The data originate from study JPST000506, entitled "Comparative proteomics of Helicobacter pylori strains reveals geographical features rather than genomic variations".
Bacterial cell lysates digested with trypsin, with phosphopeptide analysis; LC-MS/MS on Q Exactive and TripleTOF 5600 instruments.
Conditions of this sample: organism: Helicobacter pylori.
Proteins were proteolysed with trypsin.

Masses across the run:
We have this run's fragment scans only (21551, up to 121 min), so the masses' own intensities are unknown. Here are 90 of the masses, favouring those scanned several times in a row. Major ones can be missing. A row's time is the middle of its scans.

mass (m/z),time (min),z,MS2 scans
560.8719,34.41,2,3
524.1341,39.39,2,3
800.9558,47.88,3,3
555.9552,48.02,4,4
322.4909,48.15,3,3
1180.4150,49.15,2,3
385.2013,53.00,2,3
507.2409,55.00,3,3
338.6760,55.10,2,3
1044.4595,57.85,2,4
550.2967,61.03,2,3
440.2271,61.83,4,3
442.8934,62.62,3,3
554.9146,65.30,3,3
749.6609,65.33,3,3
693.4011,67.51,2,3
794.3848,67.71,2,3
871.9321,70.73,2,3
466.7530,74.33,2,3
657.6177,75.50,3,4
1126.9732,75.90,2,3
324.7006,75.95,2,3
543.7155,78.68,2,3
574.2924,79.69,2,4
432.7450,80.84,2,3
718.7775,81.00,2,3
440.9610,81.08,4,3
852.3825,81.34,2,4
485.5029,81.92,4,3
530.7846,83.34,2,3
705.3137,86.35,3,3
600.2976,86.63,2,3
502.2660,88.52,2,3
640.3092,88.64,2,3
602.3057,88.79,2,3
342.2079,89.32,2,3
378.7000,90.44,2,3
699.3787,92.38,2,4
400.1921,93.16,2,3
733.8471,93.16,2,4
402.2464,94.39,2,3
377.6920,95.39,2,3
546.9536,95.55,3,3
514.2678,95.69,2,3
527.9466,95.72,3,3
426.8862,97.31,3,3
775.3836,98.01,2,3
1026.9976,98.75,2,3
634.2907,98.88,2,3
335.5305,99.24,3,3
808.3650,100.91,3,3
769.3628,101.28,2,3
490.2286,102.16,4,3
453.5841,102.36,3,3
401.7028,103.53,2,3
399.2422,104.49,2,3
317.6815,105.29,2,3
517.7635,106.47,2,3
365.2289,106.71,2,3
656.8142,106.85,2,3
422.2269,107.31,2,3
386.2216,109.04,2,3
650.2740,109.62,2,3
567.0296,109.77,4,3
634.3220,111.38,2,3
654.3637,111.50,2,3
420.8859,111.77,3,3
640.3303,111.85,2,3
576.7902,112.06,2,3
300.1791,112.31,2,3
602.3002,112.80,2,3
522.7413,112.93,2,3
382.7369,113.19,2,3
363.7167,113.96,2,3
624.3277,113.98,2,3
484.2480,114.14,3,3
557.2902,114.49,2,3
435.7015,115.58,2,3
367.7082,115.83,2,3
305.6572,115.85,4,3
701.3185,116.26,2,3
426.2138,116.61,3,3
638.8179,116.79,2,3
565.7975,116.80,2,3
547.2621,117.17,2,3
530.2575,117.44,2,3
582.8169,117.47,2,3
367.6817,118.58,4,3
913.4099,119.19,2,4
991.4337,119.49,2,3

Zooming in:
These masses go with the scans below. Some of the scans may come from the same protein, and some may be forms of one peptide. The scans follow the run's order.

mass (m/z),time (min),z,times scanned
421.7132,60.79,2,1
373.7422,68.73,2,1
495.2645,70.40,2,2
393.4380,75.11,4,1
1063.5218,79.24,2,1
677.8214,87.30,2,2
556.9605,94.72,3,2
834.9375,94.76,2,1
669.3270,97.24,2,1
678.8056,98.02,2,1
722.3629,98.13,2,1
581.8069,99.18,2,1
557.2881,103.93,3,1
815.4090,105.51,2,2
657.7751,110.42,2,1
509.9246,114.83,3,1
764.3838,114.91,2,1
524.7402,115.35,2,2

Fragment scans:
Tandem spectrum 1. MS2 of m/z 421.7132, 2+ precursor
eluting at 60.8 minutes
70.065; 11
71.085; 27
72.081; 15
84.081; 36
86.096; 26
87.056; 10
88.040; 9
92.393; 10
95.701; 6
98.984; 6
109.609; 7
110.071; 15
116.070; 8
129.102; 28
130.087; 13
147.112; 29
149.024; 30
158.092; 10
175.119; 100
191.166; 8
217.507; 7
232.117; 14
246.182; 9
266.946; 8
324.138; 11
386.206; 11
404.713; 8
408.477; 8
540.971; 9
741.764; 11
Sequence: unassigned

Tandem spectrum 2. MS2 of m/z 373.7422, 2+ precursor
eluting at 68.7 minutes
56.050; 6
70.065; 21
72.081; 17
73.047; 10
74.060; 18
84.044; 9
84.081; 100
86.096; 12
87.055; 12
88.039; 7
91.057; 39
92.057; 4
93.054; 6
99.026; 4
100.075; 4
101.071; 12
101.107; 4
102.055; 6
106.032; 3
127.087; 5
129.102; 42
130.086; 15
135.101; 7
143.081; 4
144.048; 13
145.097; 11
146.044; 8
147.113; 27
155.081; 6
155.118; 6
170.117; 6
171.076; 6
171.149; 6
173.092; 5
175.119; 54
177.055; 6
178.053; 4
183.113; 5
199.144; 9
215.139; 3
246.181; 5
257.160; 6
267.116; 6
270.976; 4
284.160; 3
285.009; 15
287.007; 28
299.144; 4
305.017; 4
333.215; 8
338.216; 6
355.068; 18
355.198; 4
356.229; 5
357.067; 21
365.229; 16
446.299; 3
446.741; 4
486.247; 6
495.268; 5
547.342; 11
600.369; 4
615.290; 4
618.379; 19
Sequence: KATLSVK (prob. 0.99)
From: Ferrous iron transport protein A (HK440_04650, A0A2A6YTA2)
Identified fragments: 147.113 [y(1)], 246.181 [y(2)], 333.215 [y(3)], 446.299 [y(4)], 547.342 [y(5)], 618.379 [y(6)], 600.369 [b(6)], 129.102 [y(1)-18], 130.086 [y(1)-17], 215.139 [y(4)-17^2], 183.113 [b(2)-17], 284.160 [b(3)-17], 101.107 [a(1)], 365.229 [parent-17^2], 72.081 [imm. V], 74.060 [imm. T], 84.081 [imm. K-17], 86.096 [imm. L/I]

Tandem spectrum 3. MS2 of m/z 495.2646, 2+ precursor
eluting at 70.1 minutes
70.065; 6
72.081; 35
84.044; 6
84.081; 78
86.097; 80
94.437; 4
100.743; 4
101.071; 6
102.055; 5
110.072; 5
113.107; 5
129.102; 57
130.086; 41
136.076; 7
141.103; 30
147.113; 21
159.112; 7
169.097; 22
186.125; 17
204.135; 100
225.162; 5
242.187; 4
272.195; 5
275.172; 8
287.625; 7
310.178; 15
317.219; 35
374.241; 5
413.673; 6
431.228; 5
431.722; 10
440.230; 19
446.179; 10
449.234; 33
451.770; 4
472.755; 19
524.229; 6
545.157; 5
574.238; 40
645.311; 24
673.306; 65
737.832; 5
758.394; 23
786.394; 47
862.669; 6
Sequence: no peptide assigned

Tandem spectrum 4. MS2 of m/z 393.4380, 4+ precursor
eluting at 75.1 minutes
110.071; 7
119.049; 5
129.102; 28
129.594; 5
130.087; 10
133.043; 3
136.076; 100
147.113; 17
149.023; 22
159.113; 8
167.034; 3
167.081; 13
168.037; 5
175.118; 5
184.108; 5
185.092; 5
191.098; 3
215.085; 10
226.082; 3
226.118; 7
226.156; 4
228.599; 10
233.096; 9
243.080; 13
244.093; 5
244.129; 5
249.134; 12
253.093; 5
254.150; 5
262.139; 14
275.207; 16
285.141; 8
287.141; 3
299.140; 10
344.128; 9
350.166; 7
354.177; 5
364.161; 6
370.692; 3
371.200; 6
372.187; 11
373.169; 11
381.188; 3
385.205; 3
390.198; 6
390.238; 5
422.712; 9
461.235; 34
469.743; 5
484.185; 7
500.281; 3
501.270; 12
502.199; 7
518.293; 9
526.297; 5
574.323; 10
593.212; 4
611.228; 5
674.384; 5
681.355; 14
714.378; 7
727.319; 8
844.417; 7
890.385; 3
Sequence: KHDC[+57.0215]SVYYQDKK (prob. 0.99)
From: 3',5'-cyclic-nucleotide phosphodiesterase (HP_1042, O25683)
Identified fragments: 147.113 [y(1)], 275.207 [y(2)], 390.238 [y(3)], 518.293 [y(4)], 681.355 [y(5)], 844.417 [y(6)], 422.712 [y(6)^2], 381.188 [b(3)], 191.098 [b(3)^2], 727.319 [b(6)], 364.161 [b(6)^2], 890.385 [b(7)], 129.102 [y(1)-18], 130.087 [y(1)-17], 129.594 [y(2)-17^2], 500.281 [y(4)-18], 501.270 [y(4)-17], 249.134 [b(2)-17], 611.228 [b(5)-17], 244.093 [int(QD)], 244.129 [int(DK)], 253.093 [int(HD)], 372.187 [int(QDK)], 110.071 [imm. H], 133.043 [imm. C(cam)], 136.076 [imm. Y]

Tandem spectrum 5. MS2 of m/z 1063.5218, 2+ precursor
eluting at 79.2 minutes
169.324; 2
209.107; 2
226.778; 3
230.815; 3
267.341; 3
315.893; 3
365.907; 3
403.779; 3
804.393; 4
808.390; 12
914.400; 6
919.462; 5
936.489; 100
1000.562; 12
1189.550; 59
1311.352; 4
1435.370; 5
Sequence: unidentified

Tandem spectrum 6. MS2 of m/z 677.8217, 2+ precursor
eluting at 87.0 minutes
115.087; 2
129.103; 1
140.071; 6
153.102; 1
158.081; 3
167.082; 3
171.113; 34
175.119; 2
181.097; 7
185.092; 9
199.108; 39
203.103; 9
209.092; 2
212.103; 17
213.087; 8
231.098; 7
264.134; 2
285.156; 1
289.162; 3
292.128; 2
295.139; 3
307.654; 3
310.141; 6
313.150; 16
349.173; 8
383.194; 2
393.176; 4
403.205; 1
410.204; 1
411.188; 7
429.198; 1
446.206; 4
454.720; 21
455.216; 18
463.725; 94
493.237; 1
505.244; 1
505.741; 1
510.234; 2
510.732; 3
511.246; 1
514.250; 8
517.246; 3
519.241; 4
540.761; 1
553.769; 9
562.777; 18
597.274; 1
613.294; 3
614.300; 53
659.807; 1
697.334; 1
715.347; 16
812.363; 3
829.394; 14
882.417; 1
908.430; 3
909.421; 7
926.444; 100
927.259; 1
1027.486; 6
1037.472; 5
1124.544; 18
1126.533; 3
Sequence: ETPTPNTPNNGGR (prob. 0.99)
From: Band 7 domain-containing protein (BIZ48_00650, A0A024C3S1)
Identified fragments: 175.119 [y(1)], 289.162 [y(3)], 403.205 [y(4)], 517.246 [y(5)], 614.300 [y(6)], 307.654 [y(6)^2], 715.347 [y(7)], 829.394 [y(8)], 926.444 [y(9)], 463.725 [y(9)^2], 1027.486 [y(10)], 514.250 [y(10)^2], 1124.544 [y(11)], 562.777 [y(11)^2], 613.294 [y(12)^2], 231.098 [b(2)], 429.198 [b(4)], 597.274 [y(6)-17], 697.334 [y(7)-18], 349.173 [y(7)-18^2], 812.363 [y(8)-17], 908.430 [y(9)-18], 909.421 [y(9)-17], 454.720 [y(9)-18^2], 455.216 [y(9)-17^2], 505.244 [y(10)-18^2], 505.741 [y(10)-17^2], 553.769 [y(11)-18^2], 213.087 [b(2)-18], 310.141 [b(3)-18], 411.188 [b(4)-18], 203.103 [a(2)], 171.113 [int(TP-28)], 181.097 [int(TP-18)], 199.108 [int(TP)], 212.103 [int(PN)], 295.139 [int(TPN-18)], 313.150 [int(TPN)], 410.204 [int(PTPN)]

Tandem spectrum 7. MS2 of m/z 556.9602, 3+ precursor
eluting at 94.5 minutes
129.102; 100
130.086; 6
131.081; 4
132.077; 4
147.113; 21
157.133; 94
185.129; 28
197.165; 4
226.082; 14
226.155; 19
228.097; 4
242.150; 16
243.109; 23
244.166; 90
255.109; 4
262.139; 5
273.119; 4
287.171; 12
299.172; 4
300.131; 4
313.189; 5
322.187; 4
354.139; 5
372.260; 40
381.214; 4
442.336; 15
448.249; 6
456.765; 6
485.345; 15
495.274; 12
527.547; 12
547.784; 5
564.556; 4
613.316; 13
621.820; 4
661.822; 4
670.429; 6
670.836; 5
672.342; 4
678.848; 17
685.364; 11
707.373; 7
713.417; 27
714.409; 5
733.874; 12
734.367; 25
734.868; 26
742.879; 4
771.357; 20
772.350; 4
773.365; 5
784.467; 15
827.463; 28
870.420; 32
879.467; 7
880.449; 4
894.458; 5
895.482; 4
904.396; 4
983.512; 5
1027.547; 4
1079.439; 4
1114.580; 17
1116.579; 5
Sequence: ALQNQSDQNNAIKPK (prob. 0.99)
From: SurA protein (F7218_06680, A0A7K1P1R7)
Identified fragments: 147.113 [y(1)], 244.166 [y(2)], 372.260 [y(3)], 485.345 [y(4)], 670.429 [y(6)], 784.467 [y(7)], 456.765 [y(8)^2], 1027.547 [y(9)], 1114.580 [y(10)], 621.820 [y(11)^2], 678.848 [y(12)^2], 742.879 [y(13)^2], 185.129 [b(2)], 313.189 [b(3)], 129.102 [y(1)-18], 130.086 [y(1)-17], 226.155 [y(2)-18], 448.249 [y(8)-17^2], 613.316 [y(11)-17^2], 733.874 [y(13)-18^2], 734.367 [y(13)-17^2], 157.133 [a(2)], 242.150 [int(LQ)], 243.109 [int(QN)], 299.172 [int(NAI)], 300.131 [int(NNA)], 734.868 [y(13)-17^2 M+1]
Probable co-eluting peptide: KLVSSSEYAK (2+), giving 381.214 [y(3)], 771.357 [y(7)], 870.420 [y(8)], 894.458 [b(8)]

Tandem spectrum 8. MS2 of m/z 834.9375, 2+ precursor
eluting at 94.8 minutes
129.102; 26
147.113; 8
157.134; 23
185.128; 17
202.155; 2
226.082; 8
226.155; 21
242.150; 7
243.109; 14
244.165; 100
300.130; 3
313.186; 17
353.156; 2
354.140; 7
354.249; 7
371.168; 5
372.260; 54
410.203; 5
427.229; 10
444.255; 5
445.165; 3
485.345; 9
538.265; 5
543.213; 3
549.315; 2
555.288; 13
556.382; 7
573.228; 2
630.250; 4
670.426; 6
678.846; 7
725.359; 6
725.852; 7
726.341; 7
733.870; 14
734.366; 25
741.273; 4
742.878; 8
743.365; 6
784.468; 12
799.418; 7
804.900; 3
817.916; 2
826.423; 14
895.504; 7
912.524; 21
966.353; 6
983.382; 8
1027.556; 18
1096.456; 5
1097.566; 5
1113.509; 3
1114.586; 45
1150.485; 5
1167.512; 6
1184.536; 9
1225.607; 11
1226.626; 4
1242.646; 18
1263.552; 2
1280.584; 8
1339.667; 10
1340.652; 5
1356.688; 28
The same neutral mass as scan 7, at another charge and at about the same time. The peaks in common include that scan's y(3), y(4), y(6), y(7), y(9), y(10), y(12)^2 and y(13)^2.
Sequence: ALQNQSDQNNAIKPK (prob. 0.99)
From: SurA protein (F7218_06680, A0A7K1P1R7)
Identified fragments: 147.113 [y(1)], 244.165 [y(2)], 372.260 [y(3)], 485.345 [y(4)], 556.382 [y(5)], 670.426 [y(6)], 784.468 [y(7)], 912.524 [y(8)], 1027.556 [y(9)], 1114.586 [y(10)], 1242.646 [y(11)], 1356.688 [y(12)], 678.846 [y(12)^2], 742.878 [y(13)^2], 799.418 [y(14)^2], 185.128 [b(2)], 313.186 [b(3)], 427.229 [b(4)], 555.288 [b(5)], 1184.536 [b(11)], 129.102 [y(1)-18], 226.155 [y(2)-18], 354.249 [y(3)-18], 895.504 [y(8)-17], 1097.566 [y(10)-17], 1225.607 [y(11)-17], 1339.667 [y(12)-17], 733.870 [y(13)-18^2], 734.366 [y(13)-17^2], 410.203 [b(4)-17], 538.265 [b(5)-17], 1096.456 [b(10)-17], 1167.512 [b(11)-17], 1280.584 [b(12)-17], 157.134 [a(2)], 826.423 [parent-17^2], 242.150 [int(LQ)], 243.109 [int(QN)], 300.130 [int(NNA)], 371.168 [int(QNQ)], 445.165 [int(NQSD)]

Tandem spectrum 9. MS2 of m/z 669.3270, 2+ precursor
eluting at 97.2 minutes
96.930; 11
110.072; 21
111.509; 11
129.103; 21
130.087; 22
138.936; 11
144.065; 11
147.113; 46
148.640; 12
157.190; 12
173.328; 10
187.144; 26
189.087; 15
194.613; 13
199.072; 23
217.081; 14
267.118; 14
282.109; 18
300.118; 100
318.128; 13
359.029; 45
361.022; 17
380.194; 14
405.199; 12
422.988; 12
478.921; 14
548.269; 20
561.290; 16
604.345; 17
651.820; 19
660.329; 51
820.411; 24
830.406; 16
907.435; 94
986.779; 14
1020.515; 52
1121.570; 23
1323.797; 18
Sequence: DTTLSSEAKEEK (prob. 0.99)
From: Fe(2+) transporter FeoB (feoB, O25396)
Identified fragments: 147.113 [y(1)], 405.199 [y(3)], 820.411 [y(7)], 907.435 [y(8)], 1020.515 [y(9)], 1121.570 [y(10)], 561.290 [y(10)^2], 217.081 [b(2)], 318.128 [b(3)], 129.103 [y(1)-18], 130.087 [y(1)-17], 199.072 [b(2)-18], 300.118 [b(3)-18], 189.087 [a(2)], 660.329 [parent-18^2]

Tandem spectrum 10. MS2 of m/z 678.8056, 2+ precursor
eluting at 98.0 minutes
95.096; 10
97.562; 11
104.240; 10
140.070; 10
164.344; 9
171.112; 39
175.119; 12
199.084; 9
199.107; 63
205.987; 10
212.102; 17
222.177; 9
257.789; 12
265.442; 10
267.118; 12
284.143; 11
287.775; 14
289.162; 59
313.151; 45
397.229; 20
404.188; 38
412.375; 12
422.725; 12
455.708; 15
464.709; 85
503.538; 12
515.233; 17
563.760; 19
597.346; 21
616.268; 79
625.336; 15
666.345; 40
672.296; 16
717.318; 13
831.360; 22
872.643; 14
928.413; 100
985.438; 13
Sequence: ETPTPNTPN[+0.9840]DGGR (prob. 0.99)
From: Band 7 domain-containing protein (BIZ48_00650, A0A024C3S1) (or a close relative)
Identified fragments: 175.119 [y(1)], 289.162 [y(3)], 404.188 [y(4)], 616.268 [y(6)], 717.318 [y(7)], 831.360 [y(8)], 928.413 [y(9)], 464.709 [y(9)^2], 515.233 [y(10)^2], 563.760 [y(11)^2], 455.708 [y(9)-18^2], 171.112 [int(TP-28)], 199.107 [int(TP)], 212.102 [int(PN)], 313.151 [int(TPN)]

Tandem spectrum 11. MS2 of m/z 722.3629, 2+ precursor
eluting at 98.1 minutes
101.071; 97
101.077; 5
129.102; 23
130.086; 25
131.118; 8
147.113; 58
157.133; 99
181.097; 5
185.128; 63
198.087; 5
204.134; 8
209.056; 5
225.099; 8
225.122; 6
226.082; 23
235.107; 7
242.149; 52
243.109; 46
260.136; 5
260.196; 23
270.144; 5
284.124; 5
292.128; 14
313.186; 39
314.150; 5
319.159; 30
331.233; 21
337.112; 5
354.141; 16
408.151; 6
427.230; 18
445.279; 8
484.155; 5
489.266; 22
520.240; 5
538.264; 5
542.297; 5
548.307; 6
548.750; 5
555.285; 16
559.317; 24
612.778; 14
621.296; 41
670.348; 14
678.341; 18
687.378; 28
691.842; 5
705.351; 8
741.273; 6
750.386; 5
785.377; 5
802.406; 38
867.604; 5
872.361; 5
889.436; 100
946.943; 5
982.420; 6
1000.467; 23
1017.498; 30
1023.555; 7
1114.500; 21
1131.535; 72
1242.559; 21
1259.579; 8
Relative to scan 7, the neutral mass is about 225.15 Da lighter. The peaks in common include scan 7's b(2), b(3) and y(1). Moved by the same mass: scan 7's y(4) to 260.196 (y(2) here), y(6) to 445.279 (y(4) here), y(7) to 559.317 (y(5) here), y(9) to 802.406 (y(7) here), y(10) to 889.436 (y(8) here).
Sequence: ALQNQSDQNNAIK (prob. 0.99)
From: SurA protein (F7218_06680, A0A7K1P1R7)
Identified fragments: 147.113 [y(1)], 260.196 [y(2)], 331.233 [y(3)], 445.279 [y(4)], 559.317 [y(5)], 687.378 [y(6)], 802.406 [y(7)], 889.436 [y(8)], 1017.498 [y(9)], 1131.535 [y(10)], 185.128 [b(2)], 313.186 [b(3)], 427.230 [b(4)], 555.285 [b(5)], 129.102 [y(1)-18], 130.086 [y(1)-17], 542.297 [y(5)-17], 670.348 [y(6)-17], 785.377 [y(7)-17], 1000.467 [y(9)-17], 1114.500 [y(10)-17], 1242.559 [y(11)-17], 621.296 [y(11)-18^2], 538.264 [b(5)-17], 982.420 [b(9)-17], 157.133 [a(2)], 242.149 [int(LQ)], 243.109 [int(QN)], 101.071 [imm. Q]

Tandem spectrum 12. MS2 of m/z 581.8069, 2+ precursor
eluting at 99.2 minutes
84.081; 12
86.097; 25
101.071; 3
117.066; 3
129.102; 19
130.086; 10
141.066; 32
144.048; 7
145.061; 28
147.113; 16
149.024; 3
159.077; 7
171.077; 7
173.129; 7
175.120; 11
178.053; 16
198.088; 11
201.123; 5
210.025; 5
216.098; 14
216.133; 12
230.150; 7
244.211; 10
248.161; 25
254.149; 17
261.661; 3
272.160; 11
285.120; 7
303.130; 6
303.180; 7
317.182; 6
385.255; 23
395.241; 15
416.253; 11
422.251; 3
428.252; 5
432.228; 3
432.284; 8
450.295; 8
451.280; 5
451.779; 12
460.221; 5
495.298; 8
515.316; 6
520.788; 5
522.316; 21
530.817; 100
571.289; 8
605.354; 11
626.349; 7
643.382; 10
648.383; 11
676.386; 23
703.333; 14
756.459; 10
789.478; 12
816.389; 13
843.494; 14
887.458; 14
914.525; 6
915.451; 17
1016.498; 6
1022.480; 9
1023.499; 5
Sequence: [+57.0215]-RELDTSGVTK (prob. 0.20) or RE[+57.0215]LDTSGVTK (prob. 0.10) or RELD[+57.0215]TSGVTK (prob. 0.05)
From: Plasminogen-binding protein PgbA (pgbA, Q9ZLW8), if the peptide is right
Identified fragments (best match): 147.113 [y(1)], 248.161 [y(2)], 571.289 [b(4)], 816.389 [b(7)], 915.451 [b(8)], 1016.498 [b(9)], 129.102 [y(1)-18], 130.086 [y(1)-17], 230.150 [y(2)-18], 887.458 [a(8)], 84.081 [imm. K-17], 86.097 [imm. L/I]

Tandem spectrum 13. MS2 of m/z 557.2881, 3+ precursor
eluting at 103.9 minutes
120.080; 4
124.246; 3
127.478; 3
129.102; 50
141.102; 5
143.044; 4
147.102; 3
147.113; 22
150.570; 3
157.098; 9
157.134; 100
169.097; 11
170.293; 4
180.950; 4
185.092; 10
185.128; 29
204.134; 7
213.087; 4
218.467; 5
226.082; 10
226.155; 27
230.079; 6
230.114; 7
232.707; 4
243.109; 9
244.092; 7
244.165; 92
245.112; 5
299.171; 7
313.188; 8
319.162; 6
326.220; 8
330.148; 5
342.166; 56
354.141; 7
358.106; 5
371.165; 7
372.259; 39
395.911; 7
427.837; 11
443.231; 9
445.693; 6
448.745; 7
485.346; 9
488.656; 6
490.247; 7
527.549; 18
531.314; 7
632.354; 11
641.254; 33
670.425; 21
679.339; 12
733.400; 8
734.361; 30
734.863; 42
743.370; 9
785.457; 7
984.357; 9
Compared with scan 8, the neutral mass is about 0.98 Da heavier. Shared peaks include that scan's b(2), b(3), y(1), y(2), y(3), y(4) and y(6). Shifted by that mass, divided by the ion's charge: scan 8's y(7) to 785.457, y(12)^2 to 679.339, y(13)^2 to 743.370.
Sequence: ALQNQSDQN[+0.9840]NAIKPK (prob. 0.90)
From: SurA protein (F7218_06680, A0A7K1P1R7)
Identified fragments: 147.113 [y(1)], 244.165 [y(2)], 372.259 [y(3)], 485.346 [y(4)], 670.425 [y(6)], 785.457 [y(7)], 679.339 [y(12)^2], 743.370 [y(13)^2], 185.128 [b(2)], 313.188 [b(3)], 129.102 [y(1)-18], 226.155 [y(2)-18], 448.745 [y(8)-17^2], 734.361 [y(13)-18^2], 734.863 [y(13)-17^2], 157.134 [a(2)], 230.079 [int(N[+0.9840]N)], 243.109 [int(QN)], 244.092 [int(DQ)], 299.171 [int(NAI)], 371.165 [int(QNQ)]

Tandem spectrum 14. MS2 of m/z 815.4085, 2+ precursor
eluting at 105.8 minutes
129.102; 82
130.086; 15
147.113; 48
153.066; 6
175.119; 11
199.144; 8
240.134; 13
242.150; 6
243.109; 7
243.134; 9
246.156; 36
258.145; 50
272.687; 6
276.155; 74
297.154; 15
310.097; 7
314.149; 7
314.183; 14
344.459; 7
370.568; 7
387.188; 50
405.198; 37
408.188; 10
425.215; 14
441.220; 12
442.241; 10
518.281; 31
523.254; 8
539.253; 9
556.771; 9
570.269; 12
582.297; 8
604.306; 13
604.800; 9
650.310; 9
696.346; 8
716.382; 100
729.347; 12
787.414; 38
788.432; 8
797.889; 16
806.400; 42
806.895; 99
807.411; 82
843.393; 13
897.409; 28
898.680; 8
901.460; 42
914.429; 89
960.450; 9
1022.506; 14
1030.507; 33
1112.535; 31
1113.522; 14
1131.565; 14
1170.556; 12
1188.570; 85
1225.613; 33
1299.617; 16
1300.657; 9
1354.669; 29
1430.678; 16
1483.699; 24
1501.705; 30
Sequence: KANQGTENAPTLEEK (prob. 0.99)
From: Plasminogen-binding protein PgbA (pgbA, Q9ZLW8)
Identified fragments: 147.113 [y(1)], 276.155 [y(2)], 405.198 [y(3)], 518.281 [y(4)], 716.382 [y(6)], 787.414 [y(7)], 901.460 [y(8)], 1030.507 [y(9)], 1131.565 [y(10)], 1188.570 [y(11)], 1430.678 [y(13)], 1501.705 [y(14)], 314.183 [b(3)], 442.241 [b(4)], 729.347 [b(7)], 843.393 [b(8)], 914.429 [b(9)], 1112.535 [b(11)], 556.771 [b(11)^2], 1225.613 [b(12)], 1354.669 [b(13)], 1483.699 [b(14)], 129.102 [y(1)-18], 130.086 [y(1)-17], 258.145 [y(2)-18], 387.188 [y(3)-18], 1170.556 [y(11)-18], 1299.617 [y(12)-17], 650.310 [y(12)-17^2], 297.154 [b(3)-17], 425.215 [b(4)-17], 582.297 [b(6)-18], 897.409 [b(9)-17], 604.306 [b(12)-18^2], 604.800 [b(12)-17^2], 806.400 [parent-18^2], 806.895 [parent-17^2], 243.109 [int(NQ)], 243.134 [int(LE)]

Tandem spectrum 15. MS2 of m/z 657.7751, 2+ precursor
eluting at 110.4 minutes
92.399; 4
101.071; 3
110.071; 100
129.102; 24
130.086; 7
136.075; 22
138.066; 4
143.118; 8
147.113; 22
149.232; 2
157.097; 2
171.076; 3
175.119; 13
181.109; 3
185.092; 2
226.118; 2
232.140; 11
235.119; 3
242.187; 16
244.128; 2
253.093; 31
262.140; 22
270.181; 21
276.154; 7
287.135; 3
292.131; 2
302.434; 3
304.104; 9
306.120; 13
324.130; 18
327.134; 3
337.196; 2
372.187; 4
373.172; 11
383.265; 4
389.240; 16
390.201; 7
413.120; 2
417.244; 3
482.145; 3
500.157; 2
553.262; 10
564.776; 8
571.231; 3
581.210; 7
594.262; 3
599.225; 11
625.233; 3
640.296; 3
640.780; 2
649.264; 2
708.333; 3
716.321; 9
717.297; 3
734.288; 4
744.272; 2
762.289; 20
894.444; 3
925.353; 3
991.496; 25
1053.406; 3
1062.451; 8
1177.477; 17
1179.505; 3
Sequence: HDC[+57.0215]SVYYQDK (prob. 0.99)
From: 3',5'-cyclic-nucleotide phosphodiesterase (HP_1042, O25683)
Identified fragments: 147.113 [y(1)], 262.140 [y(2)], 390.201 [y(3)], 553.262 [y(4)], 716.321 [y(5)], 1062.451 [y(8)], 1177.477 [y(9)], 253.093 [b(2)], 413.120 [b(3)], 500.157 [b(4)], 599.225 [b(5)], 762.289 [b(6)], 925.353 [b(7)], 1053.406 [b(8)], 129.102 [y(1)-18], 130.086 [y(1)-17], 244.128 [y(2)-18], 372.187 [y(3)-18], 373.172 [y(3)-17], 482.145 [b(4)-18], 581.210 [b(5)-18], 744.272 [b(6)-18], 571.231 [a(5)], 734.288 [a(6)], 649.264 [parent-17^2], 292.131 [int(YQ)], 327.134 [int(YY)], 101.071 [imm. Q], 110.071 [imm. H], 136.075 [imm. Y]

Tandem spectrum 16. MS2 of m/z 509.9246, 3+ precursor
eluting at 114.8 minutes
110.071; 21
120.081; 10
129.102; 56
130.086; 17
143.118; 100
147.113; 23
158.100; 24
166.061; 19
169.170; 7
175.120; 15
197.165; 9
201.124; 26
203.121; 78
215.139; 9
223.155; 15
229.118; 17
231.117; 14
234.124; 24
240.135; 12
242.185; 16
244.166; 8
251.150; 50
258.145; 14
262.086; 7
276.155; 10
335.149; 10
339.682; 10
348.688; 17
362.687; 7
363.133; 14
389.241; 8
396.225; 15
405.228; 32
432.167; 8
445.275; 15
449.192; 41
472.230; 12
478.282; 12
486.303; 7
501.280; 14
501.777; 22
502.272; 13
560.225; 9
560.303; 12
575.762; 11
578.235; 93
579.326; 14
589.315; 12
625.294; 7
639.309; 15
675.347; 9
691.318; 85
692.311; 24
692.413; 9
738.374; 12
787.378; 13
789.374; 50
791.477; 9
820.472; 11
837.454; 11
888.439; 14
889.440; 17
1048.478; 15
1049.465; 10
Sequence: LHTKEEVLENC[+57.0215]R (prob. 0.99)
From: a variant or close relative of Aliphatic amidase (amiE, Q9ZME1)
Identified fragments: 175.120 [y(1)], 335.149 [y(2)], 449.192 [y(3)], 578.235 [y(4)], 691.318 [y(5)], 1048.478 [y(8)], 639.309 [y(10)^2], 472.230 [y(11)^3], 251.150 [b(2)], 738.374 [b(6)], 837.454 [b(7)], 432.167 [y(3)-17], 560.225 [y(4)-18], 223.155 [a(2)], 110.071 [imm. H]

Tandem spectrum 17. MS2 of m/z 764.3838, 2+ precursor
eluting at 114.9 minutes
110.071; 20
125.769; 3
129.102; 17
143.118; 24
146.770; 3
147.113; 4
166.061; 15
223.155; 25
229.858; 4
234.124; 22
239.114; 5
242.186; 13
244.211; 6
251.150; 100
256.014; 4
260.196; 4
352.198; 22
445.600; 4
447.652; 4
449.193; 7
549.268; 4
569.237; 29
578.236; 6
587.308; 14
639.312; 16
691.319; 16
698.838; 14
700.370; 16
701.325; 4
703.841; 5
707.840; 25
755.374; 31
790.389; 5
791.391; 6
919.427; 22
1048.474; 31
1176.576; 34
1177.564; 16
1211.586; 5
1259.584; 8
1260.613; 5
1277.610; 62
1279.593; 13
Same neutral mass as scan 16, in a different charge state and at about the same time. Recurring here: that scan's b(2), y(3), y(4), y(5), y(8) and y(10)^2.
Sequence: LHTKEEVLENC[+57.0215]R (prob. 0.99)
From: a variant or close relative of Aliphatic amidase (amiE, Q9ZME1)
Identified fragments: 449.193 [y(3)], 578.236 [y(4)], 691.319 [y(5)], 790.389 [y(6)], 919.427 [y(7)], 1048.474 [y(8)], 1176.576 [y(9)], 1277.610 [y(10)], 639.312 [y(10)^2], 707.840 [y(11)^2], 251.150 [b(2)], 352.198 [b(3)], 698.838 [y(11)-18^2], 223.155 [a(2)], 755.374 [parent-18^2], 239.114 [int(HT)], 110.071 [imm. H]

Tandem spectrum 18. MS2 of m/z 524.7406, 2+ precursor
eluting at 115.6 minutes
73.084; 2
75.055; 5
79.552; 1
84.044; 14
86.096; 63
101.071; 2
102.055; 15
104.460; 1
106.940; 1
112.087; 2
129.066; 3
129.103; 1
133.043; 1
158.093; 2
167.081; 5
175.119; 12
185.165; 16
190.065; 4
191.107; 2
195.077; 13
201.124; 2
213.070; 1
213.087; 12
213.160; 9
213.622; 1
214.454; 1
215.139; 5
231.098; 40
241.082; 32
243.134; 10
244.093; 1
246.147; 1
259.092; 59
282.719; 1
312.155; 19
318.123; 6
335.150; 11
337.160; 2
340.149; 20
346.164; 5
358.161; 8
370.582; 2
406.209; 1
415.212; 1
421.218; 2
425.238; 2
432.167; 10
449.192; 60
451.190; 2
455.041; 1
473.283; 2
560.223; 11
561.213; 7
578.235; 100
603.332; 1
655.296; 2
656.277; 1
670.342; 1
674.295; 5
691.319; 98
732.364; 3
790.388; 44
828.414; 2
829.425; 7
Compared with scan 16, the neutral mass is about 479.29 Da lighter. Recurring here: scan 16's y(1), y(2), y(3), y(4) and y(5). Shifted by that mass: scan 16's b(6) to 259.092 (b(2) here), b(7) to 358.161 (b(3) here).
Sequence: EEVLENC[+57.0215]R (prob. 0.99)
From: a variant or close relative of Aliphatic amidase (amiE, Q9ZME1)
Identified fragments: 175.119 [y(1)], 335.150 [y(2)], 449.192 [y(3)], 578.235 [y(4)], 691.319 [y(5)], 346.164 [y(5)^2], 790.388 [y(6)], 259.092 [b(2)], 358.161 [b(3)], 158.093 [y(1)-17], 318.123 [y(2)-17], 432.167 [y(3)-17], 560.223 [y(4)-18], 561.213 [y(4)-17], 674.295 [y(5)-17], 337.160 [y(5)-18^2], 241.082 [b(2)-18], 340.149 [b(3)-18], 102.055 [a(1)], 231.098 [a(2)], 185.165 [int(VL-28)], 213.160 [int(VL)], 215.139 [int(LE-28)], 243.134 [int(LE)], 244.093 [int(EN)], 84.044 [imm. E-18], 86.096 [imm. L/I], 112.087 [imm. R-17], 133.043 [imm. C(cam)]

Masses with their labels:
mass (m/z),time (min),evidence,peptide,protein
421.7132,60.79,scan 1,no label,-
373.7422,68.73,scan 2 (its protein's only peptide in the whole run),KATLSVK,Ferrous iron transport protein A (A0A2A6YTA2) (rests on one peptide)
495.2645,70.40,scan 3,no label,-
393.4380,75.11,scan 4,KHDC[+57.0215]SVYYQDKK,HP_1042
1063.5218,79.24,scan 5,no label,-
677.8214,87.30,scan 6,ETPTPNTPNNGGR,Band 7 domain-containing protein (A0A024C3S1)
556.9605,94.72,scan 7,ALQNQSDQNNAIKPK,SurA protein (A0A7K1P1R7)
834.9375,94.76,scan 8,ALQNQSDQNNAIKPK,SurA protein (A0A7K1P1R7)
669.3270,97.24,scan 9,DTTLSSEAKEEK,feoB
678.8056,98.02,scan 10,ETPTPNTPN[+0.9840]DGGR,Band 7 domain-containing protein (A0A024C3S1) (or a close relative)
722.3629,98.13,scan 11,ALQNQSDQNNAIK,SurA protein (A0A7K1P1R7)
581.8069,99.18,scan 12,[+57.0215]-RELDTSGVTK (only a guess),"pgbA, if the peptide is right"
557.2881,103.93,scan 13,ALQNQSDQN[+0.9840]NAIKPK,SurA protein (A0A7K1P1R7)
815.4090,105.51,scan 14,KANQGTENAPTLEEK,pgbA
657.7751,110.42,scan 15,HDC[+57.0215]SVYYQDK,HP_1042
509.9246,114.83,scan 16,LHTKEEVLENC[+57.0215]R,a variant or close relative of amiE
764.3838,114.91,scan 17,LHTKEEVLENC[+57.0215]R,a variant or close relative of amiE
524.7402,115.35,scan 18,EEVLENC[+57.0215]R,a variant or close relative of amiE

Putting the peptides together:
- Scans 4 and 15: 2 peptides of 3',5'-cyclic-nucleotide phosphodiesterase (HP_1042, O25683). These scans cover residues 247-258 of its 348 residues.
- Scans 6 and 10: 2 peptides of Band 7 domain-containing protein (BIZ48_00650, A0A024C3S1). These scans cover residues 17-29 of its 362 residues. 1 of the peptides could also come from a close relative.
- Scans 7, 8, 11 and 13: 2 peptides of SurA protein (F7218_06680, A0A7K1P1R7). These scans cover residues 99-113 of its 406 residues.
- Scans 16, 17 and 18: 2 peptides of Aliphatic amidase (amiE, Q9ZME1) or of its close relatives.